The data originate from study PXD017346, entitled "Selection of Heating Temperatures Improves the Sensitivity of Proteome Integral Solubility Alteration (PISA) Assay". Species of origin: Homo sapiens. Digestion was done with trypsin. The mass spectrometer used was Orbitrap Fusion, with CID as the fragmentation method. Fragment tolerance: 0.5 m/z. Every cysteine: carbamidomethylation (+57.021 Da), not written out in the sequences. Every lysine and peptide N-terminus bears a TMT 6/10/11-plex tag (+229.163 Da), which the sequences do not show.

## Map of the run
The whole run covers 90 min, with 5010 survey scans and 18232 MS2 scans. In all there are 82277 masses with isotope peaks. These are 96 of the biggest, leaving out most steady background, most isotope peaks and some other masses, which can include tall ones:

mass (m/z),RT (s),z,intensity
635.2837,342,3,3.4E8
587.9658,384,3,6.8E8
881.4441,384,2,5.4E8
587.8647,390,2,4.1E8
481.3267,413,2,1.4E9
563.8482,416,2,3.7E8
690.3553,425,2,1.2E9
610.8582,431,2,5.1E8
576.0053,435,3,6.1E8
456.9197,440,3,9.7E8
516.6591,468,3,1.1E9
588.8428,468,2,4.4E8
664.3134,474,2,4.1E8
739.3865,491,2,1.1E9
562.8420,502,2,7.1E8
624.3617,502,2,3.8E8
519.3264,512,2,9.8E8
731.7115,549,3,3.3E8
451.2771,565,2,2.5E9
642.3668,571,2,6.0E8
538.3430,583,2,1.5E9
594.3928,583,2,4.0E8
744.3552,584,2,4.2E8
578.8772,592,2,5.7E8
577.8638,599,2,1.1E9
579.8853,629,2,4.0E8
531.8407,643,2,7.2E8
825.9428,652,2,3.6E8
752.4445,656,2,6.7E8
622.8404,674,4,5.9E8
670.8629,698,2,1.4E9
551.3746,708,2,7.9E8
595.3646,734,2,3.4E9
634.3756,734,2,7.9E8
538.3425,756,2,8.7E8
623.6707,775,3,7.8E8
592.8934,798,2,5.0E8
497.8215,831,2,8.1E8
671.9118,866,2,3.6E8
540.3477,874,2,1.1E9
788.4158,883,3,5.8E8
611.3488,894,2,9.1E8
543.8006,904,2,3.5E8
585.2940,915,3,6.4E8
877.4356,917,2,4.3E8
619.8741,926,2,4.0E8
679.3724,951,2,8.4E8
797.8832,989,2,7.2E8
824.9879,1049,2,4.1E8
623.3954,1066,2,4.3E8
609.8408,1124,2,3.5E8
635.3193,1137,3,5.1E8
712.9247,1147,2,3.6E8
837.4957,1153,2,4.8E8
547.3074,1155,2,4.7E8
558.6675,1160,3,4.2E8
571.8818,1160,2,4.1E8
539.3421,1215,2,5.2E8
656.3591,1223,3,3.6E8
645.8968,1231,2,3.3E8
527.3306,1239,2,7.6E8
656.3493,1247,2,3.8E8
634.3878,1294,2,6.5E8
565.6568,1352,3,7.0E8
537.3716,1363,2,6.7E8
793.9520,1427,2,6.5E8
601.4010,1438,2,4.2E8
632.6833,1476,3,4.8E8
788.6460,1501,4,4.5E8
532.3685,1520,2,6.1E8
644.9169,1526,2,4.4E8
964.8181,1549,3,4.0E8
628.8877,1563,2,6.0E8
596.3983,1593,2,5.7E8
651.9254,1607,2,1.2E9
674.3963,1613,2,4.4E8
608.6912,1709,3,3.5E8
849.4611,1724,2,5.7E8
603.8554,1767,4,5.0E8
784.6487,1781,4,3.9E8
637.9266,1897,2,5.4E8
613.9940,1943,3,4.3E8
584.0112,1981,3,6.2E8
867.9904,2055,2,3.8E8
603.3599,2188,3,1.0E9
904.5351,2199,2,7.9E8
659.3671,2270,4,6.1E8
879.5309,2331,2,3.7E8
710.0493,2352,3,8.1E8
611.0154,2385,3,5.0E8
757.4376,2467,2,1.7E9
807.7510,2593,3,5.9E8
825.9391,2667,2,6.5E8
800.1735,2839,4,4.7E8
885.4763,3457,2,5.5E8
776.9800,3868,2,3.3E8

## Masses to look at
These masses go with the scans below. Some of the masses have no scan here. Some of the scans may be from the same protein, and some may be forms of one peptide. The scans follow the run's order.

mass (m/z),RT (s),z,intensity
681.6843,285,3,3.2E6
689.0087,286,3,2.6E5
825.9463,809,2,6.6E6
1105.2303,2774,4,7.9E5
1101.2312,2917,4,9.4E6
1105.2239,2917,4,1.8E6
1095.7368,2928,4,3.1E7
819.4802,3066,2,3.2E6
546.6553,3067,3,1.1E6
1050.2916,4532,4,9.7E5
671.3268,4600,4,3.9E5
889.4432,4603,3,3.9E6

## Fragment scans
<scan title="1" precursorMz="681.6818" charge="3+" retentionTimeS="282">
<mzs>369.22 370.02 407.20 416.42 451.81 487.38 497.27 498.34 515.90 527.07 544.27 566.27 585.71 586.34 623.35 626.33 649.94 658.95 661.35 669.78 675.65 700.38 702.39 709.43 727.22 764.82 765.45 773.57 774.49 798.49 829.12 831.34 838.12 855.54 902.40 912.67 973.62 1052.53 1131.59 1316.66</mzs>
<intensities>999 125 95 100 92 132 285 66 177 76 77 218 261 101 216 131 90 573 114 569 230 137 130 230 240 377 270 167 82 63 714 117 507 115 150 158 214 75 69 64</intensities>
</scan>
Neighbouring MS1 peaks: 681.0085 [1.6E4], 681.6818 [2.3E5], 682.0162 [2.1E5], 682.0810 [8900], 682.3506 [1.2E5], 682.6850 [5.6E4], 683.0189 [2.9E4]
Proposed sequence: EAAGTTAAAGTGGATEQPPR [0.99]
Source protein: U4/U6.U5 tri-snRNP-associated protein 1 (SART1, O43290)
Annotation: 369.22 y(3)+, 497.27 y(4)+, 626.33 y(5)+, 727.22 y(6)+, 798.49 y(7)+, 855.54 y(8)+, 912.67 y(9)+, 831.34 b(7)+, 416.42 b(7)++, 902.40 b(8)+, 451.81 b(8)++, 973.62 b(9)+, 487.38 b(9)++, 515.90 b(10)++, 1131.59 b(11)+, 566.27 b(11)++, 623.35 b(13)++, 1316.66 b(14)+, 658.95 b(14)++, 838.12 b(17)++, 1052.53 y(11)-H2O+, 585.71 b(12)-H2O++, 649.94 b(14)-H2O++, 700.38 b(15)-H2O++, 764.82 b(16)-H2O++, 829.12 b(17)-H2O++, 709.43 b(15)++ or y(6)-H2O+, 675.65 precursor-H2O+++, 370.02 y(3)+ M+1

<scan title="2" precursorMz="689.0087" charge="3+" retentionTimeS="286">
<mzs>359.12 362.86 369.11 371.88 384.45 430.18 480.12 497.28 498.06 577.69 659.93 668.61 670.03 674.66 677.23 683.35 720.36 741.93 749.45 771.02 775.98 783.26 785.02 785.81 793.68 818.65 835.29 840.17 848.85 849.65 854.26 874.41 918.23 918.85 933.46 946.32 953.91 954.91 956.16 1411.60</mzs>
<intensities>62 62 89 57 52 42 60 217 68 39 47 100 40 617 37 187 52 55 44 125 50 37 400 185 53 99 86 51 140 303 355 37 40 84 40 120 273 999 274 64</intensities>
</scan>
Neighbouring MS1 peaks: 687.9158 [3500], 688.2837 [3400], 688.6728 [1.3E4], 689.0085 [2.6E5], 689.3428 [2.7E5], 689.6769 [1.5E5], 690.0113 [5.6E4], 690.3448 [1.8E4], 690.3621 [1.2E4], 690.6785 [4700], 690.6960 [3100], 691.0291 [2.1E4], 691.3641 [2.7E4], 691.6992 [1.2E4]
Proposed sequence: EAAGTTAAAGTGGATEQPPR with a sodium ion in place of a proton (+21.982 Da); the site is not settled [0.40]; else another sequence or form [0.60]
Source protein: U4/U6.U5 tri-snRNP-associated protein 1 (SART1, O43290), if the peptide is right
Annotation: 369.11 y(3)+, 497.28 y(4)+, 749.45 y(6)+, 783.26 y(17)++, 818.65 y(18)++, 854.26 y(19)++, 359.12 b(1)+, 430.18 b(2)+, 785.02 b(16)++, 848.85 b(17)++, 946.32 b(19)++, 480.12 y(4)-NH3+, 775.98 b(16)-H2O++, 874.41 a(8)+, 683.35 precursor-H2O+++

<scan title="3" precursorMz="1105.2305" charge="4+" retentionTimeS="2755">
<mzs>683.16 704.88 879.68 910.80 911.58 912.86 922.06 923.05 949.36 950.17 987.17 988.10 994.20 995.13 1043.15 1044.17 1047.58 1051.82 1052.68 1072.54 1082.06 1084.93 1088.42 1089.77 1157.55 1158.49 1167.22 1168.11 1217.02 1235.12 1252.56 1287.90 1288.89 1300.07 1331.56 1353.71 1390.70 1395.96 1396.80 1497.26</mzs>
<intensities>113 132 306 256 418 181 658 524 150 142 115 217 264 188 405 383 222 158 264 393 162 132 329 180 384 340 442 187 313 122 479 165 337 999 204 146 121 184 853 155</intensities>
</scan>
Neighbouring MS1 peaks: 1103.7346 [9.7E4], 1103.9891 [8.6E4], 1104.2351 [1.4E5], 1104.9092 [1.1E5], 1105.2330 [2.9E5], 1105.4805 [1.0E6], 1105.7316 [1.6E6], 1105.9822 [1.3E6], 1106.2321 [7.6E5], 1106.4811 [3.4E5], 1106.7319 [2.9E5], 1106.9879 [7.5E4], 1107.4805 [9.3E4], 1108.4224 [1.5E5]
Proposed sequence: LGLGIDEDDPTADDTSAAVTEEMPPLEGDDDTSRM(ox)EEVD with a sodium ion in place of a proton (+21.982 Da) (unlocalised) [0.30]; else LGLGIDEDDPTADDTSAAVTEEM(ox)PPLEGDDDTSRMEEVD and a sodium ion in place of a proton (+21.982 Da), position not fixed by the fragments [0.10]; else another sequence or form [0.60]
Source protein: Heat shock protein HSP 90-alpha (HSP90AA1, P07900), if the peptide is right
Annotation for the first candidate: 910.80 y(16)++, 1051.82 y(18)++, 1167.22 y(20)++, 1287.90 y(23)++, 1157.55 b(9)+, 994.20 b(18)++, 1300.07 b(23)++, 1396.80 b(25)++, 1084.93 b(20)-H2O++, 1158.49 b(9)+ M+1

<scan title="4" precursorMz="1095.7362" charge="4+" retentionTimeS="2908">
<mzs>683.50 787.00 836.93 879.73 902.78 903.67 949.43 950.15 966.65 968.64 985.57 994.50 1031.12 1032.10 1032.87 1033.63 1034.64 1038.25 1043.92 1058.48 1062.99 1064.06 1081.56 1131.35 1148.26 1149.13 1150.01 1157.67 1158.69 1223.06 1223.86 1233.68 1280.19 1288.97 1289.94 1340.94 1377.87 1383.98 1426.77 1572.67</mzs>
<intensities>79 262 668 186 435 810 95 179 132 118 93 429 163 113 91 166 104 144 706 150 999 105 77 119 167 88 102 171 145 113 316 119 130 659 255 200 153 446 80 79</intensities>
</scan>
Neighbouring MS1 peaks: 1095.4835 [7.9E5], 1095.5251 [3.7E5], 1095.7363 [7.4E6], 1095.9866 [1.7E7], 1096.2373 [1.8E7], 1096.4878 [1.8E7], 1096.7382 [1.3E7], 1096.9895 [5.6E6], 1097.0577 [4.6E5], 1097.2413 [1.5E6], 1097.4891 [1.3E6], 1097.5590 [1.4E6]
Proposed sequence: LGLGIDEDDPTADDTSAAVTEEMPPLEGDDDTSRMEEVD [0.60]; else another sequence or form [0.40]
Source protein: Heat shock protein HSP 90-alpha (HSP90AA1, P07900), if the peptide is right
Annotation: 966.65 y(8)+, 1081.56 y(9)+, 902.78 y(16)++, 968.64 y(17)++, 1148.26 y(20)++, 683.50 b(5)+, 1157.67 b(9)+, 1426.77 b(12)+, 1043.92 b(19)++, 1223.06 b(22)++, 1288.97 b(23)++, 949.43 y(8)-NH3+

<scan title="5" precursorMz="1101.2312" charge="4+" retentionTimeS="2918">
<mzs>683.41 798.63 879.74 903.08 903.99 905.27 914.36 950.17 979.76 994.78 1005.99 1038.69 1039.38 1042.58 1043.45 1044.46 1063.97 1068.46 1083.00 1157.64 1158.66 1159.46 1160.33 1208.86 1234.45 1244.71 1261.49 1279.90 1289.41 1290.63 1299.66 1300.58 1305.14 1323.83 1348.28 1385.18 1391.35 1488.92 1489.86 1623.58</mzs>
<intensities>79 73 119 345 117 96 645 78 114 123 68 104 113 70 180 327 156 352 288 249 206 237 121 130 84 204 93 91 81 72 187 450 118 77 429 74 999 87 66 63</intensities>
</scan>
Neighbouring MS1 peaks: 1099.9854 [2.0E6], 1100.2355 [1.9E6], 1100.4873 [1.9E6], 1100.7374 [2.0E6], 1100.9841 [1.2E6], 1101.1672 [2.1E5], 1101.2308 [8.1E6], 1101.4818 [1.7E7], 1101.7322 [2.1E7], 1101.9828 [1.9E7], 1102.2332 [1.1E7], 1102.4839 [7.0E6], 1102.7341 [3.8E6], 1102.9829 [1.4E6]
Proposed sequence: LGLGIDEDDPTADDTSAAVTEEMPPLEGDDDTSRMEEVD + a sodium ion in place of a proton (+21.982 Da) (site open) [0.40]; else another sequence or form [0.60]
Source protein: Heat shock protein HSP 90-alpha (HSP90AA1, P07900), if the peptide is right
Annotation: 903.08 y(16)++, 1208.86 y(21)++, 1279.90 y(23)++, 1488.92 y(27)++, 1623.58 y(30)++, 683.41 b(5)+, 798.63 b(6)+, 1042.58 b(8)+, 1157.64 b(9)+, 1043.45 b(19)++, 1234.45 b(22)++, 1299.66 b(23)++, 1348.28 b(24)++

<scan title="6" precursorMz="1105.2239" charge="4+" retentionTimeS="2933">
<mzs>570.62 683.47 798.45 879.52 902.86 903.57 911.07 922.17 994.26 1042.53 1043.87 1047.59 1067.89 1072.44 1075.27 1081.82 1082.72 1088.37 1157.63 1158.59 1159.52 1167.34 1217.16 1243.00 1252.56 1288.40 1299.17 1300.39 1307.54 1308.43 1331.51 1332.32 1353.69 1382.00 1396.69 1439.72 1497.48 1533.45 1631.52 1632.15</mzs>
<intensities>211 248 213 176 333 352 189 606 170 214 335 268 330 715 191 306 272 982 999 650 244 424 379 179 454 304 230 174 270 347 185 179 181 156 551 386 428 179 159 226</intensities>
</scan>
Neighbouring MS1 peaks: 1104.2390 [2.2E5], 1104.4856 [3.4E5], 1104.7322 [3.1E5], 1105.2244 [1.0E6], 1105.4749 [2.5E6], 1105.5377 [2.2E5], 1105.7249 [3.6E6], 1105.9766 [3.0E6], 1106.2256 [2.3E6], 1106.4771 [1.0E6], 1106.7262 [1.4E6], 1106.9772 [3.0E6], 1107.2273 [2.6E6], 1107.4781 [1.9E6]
Proposed sequence: LGLGIDEDDPTADDTSAAVTEEMPPLEGDDDTSRMEEVD and a calcium ion in place of two protons (+37.947 Da), position not fixed by the fragments [0.40]; else another sequence or form [0.60]
Source protein: Heat shock protein HSP 90-alpha (HSP90AA1, P07900), if the peptide is right
Annotation: 903.57 y(7)+, 922.17 y(16)++, 1167.34 y(20)++, 1382.00 y(25)++, 683.47 b(5)+, 798.45 b(6)+, 1042.53 b(8)+, 1157.63 b(9)+, 879.52 b(15)++, 994.26 b(18)++, 1043.87 b(19)++, 1288.40 b(23)++, 1243.00 y(22)-H2O++, 1331.51 y(24)++ or y(11)-H2O+, 1631.52 y(30)++ or y(14)-NH3+

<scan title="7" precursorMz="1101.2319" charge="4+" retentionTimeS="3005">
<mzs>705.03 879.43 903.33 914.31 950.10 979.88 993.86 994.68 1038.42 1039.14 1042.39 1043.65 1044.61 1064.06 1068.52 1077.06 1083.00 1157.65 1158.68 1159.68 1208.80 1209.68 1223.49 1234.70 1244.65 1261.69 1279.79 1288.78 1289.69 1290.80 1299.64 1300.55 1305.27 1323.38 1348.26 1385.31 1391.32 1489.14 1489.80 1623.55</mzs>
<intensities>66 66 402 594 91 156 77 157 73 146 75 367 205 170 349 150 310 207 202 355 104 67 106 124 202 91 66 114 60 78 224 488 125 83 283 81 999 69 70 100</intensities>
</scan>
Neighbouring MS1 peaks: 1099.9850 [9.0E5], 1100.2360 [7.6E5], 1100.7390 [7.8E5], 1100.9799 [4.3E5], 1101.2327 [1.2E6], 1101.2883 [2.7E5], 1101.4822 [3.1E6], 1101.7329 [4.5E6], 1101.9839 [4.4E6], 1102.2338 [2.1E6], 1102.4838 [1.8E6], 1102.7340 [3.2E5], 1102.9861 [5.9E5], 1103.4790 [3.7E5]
Proposed sequence: LGLGIDEDDPTADDTSAAVTEEMPPLEGDDDTSRMEEVD with a sodium ion in place of a proton (+21.982 Da); the site is not settled [0.40]; else another sequence or form [0.60]
Source protein: Heat shock protein HSP 90-alpha (HSP90AA1, P07900), if the peptide is right
Annotation: 979.88 y(17)++, 1208.80 y(21)++, 1323.38 y(24)++, 1623.55 y(30)++, 1042.39 b(8)+, 1157.65 b(9)+, 879.43 b(15)++, 1043.65 b(19)++, 1223.49 b(22)++, 1288.78 b(23)++

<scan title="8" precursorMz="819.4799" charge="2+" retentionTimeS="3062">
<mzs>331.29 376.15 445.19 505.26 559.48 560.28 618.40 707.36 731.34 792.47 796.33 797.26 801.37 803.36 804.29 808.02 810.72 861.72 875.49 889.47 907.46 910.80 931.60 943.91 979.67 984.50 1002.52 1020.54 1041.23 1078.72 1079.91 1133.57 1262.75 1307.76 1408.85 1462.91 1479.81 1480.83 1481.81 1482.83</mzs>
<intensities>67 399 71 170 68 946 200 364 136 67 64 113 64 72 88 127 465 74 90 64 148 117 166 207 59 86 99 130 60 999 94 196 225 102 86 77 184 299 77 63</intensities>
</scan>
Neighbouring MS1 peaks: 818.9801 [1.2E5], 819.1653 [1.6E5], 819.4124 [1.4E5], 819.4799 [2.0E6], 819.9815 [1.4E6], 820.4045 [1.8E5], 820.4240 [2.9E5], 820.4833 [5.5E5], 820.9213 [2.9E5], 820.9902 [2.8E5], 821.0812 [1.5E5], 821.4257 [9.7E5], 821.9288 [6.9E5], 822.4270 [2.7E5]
Proposed sequence: TNDFLSLLEK [0.99]
Source protein: Histone acetyltransferase type B catalytic subunit (HAT1, O14929)
Annotation: 376.15 y(1)+, 505.26 y(2)+, 618.40 y(3)+, 731.34 y(4)+, 931.60 y(6)+, 1078.72 y(7)+, 1307.76 y(9)+, 331.29 b(1)+, 445.19 b(2)+, 560.28 b(3)+, 707.36 b(4)+, 907.46 b(6)+, 1020.54 b(7)+, 1133.57 b(8)+, 1262.75 b(9)+, 801.37 y(5)-NH3+, 803.36 b(5)-NH3+, 889.47 b(6)-H2O+, 1002.52 b(7)-H2O+, 792.47 a(5)+, 810.72 precursor-H2O++, 1079.91 y(7)+ M+1

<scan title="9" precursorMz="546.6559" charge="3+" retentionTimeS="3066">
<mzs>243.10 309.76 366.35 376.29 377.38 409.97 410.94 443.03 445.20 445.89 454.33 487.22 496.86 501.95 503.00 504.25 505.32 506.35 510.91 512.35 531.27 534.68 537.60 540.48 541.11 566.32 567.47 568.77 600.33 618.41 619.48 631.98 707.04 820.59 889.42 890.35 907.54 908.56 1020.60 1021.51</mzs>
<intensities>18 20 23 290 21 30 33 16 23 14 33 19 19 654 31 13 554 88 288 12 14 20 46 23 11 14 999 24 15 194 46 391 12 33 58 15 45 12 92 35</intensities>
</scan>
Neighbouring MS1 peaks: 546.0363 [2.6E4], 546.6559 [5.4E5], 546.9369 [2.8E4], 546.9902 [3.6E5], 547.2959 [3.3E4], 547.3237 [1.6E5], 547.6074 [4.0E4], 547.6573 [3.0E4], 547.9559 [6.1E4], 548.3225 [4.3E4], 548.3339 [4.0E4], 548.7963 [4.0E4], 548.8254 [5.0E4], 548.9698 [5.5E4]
The same neutral mass as scan 8, at another charge and at about the same time. The peaks in common include scan 8's b(6)+, b(7)+, y(1)+, y(2)+ and y(3)+.
Proposed sequence: TNDFLSLLEK [0.99]
Source protein: Histone acetyltransferase type B catalytic subunit (HAT1, O14929)
Annotation: 376.29 y(1)+, 505.32 y(2)+, 618.41 y(3)+, 309.76 y(3)++, 366.35 y(4)++, 409.97 y(5)++, 820.59 b(5)+, 410.94 b(5)++, 907.54 b(6)+, 454.33 b(6)++, 1020.60 b(7)+, 510.91 b(7)++, 567.47 b(8)++, 631.98 b(9)++, 889.42 b(6)-H2O+, 501.95 b(7)-H2O++, 377.38 y(1)+ M+1, 506.35 y(2)+ M+1, 619.48 y(3)+ M+1, 890.35 b(6)-H2O+ M+1, 908.56 b(6)+ M+1, 1021.51 b(7)+ M+1

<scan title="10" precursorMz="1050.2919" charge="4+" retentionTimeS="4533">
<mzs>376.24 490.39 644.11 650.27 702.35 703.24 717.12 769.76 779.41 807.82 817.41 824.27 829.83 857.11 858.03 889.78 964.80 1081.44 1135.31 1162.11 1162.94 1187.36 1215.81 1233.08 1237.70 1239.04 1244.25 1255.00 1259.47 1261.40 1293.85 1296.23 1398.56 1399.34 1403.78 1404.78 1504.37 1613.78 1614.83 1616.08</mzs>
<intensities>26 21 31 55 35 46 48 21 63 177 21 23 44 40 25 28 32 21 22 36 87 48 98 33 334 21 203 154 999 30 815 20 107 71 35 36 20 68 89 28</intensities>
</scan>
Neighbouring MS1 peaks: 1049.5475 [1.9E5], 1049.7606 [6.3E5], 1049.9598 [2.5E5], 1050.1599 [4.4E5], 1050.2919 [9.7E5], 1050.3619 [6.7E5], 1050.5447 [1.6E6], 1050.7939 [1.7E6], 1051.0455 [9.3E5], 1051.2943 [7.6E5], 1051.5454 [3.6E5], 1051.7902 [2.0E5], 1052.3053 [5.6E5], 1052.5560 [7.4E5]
Proposed sequence: ISPVIYHFVFTNESNETDYVPLPIIDSVECNK [0.90]
Source protein: Zinc finger TRAF-type-containing protein 1 (ZFTRAF1, P0DTL6)
Annotation: 376.24 y(1)+, 490.39 y(2)+, 650.27 y(3)+, 779.41 y(4)+, 1403.78 y(10)+, 702.35 y(10)++, 1613.78 y(12)+, 807.82 y(12)++, 857.11 y(13)++, 717.12 b(10)++, 1162.11 b(18)++, 1398.56 b(22)++, 1404.78 a(10)+

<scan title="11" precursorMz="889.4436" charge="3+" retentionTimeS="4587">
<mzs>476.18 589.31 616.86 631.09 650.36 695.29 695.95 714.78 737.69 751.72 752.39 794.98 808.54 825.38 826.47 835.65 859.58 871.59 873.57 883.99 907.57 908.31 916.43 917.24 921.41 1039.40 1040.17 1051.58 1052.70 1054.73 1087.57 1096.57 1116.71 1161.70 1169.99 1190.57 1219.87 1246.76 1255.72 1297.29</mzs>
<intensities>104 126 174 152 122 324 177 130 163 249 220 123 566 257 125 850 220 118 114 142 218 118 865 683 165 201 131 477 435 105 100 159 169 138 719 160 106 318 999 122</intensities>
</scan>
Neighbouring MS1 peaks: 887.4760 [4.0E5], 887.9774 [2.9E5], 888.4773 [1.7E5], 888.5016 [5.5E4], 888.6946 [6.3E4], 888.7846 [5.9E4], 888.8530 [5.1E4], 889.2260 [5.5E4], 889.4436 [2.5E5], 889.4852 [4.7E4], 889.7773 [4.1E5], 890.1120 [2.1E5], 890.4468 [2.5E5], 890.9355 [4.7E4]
Proposed sequence: not identified

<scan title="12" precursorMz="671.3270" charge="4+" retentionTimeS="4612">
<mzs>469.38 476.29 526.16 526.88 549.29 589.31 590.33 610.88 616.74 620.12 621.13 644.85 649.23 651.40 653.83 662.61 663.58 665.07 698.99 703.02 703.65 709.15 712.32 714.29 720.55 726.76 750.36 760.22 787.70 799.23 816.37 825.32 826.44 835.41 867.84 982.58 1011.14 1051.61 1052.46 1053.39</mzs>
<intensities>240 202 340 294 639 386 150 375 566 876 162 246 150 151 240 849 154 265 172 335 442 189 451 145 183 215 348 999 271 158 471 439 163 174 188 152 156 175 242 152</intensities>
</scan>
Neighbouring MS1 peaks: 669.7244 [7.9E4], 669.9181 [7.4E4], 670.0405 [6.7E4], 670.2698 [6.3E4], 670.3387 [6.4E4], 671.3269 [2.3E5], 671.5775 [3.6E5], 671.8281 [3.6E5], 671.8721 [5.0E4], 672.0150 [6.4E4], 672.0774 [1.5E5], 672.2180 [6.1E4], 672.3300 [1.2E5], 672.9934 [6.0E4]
Proposed sequence: VFIMDNCEELIPEYLNFIR and a calcium ion in place of two protons (+37.947 Da), position not fixed by the fragments [0.90]
Source protein: Heat shock protein HSP 90-alpha (HSP90AA1, P07900)
Annotation: 549.29 y(4)+, 662.61 y(5)+, 825.32 y(6)+, 1051.61 y(8)+, 787.70 y(12)++, 867.84 y(13)++, 476.29 b(2)+, 589.31 b(3)+, 720.55 b(4)+, 835.41 b(5)+, 703.65 b(9)++, 760.22 b(10)++, 816.37 b(11)++, 1011.14 b(14)++, 590.33 b(3)+ M+1, 663.58 y(5)+ M+1, 826.44 y(6)+ M+1

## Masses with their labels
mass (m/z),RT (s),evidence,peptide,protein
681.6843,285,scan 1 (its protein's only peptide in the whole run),EAAGTTAAAGTGGATEQPPR,SART1 (rests on one peptide)
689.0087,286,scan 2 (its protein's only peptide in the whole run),"EAAGTTAAAGTGGATEQPPR and a sodium ion in place of a proton (+21.982 Da), position not fixed by the fragments (only a guess)","SART1, if the peptide is right (rests on one peptide)"
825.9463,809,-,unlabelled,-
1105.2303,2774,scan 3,LGLGIDEDDPTADDTSAAVTEEMPPLEGDDDTSRM(ox)EEVD with a sodium ion in place of a proton (+21.982 Da); the site is not settled (only a guess),"HSP90AA1, if the peptide is right"
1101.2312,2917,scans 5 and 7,"LGLGIDEDDPTADDTSAAVTEEMPPLEGDDDTSRMEEVD and a sodium ion in place of a proton (+21.982 Da), position not fixed by the fragments (only a guess)","HSP90AA1, if the peptide is right"
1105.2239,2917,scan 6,"LGLGIDEDDPTADDTSAAVTEEMPPLEGDDDTSRMEEVD and a calcium ion in place of two protons (+37.947 Da), position not fixed by the fragments (only a guess)","HSP90AA1, if the peptide is right"
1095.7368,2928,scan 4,LGLGIDEDDPTADDTSAAVTEEMPPLEGDDDTSRMEEVD (uncertain),"HSP90AA1, if the peptide is right"
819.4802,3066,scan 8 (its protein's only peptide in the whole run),TNDFLSLLEK,HAT1 (rests on one peptide)
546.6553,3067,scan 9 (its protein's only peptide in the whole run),TNDFLSLLEK,HAT1 (rests on one peptide)
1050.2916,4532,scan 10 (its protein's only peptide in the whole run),ISPVIYHFVFTNESNETDYVPLPIIDSVECNK,ZFTRAF1 (rests on one peptide)
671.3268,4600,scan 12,"VFIMDNCEELIPEYLNFIR, carrying a calcium ion in place of two protons (+37.947 Da) at an undetermined site",HSP90AA1
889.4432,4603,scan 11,unlabelled,-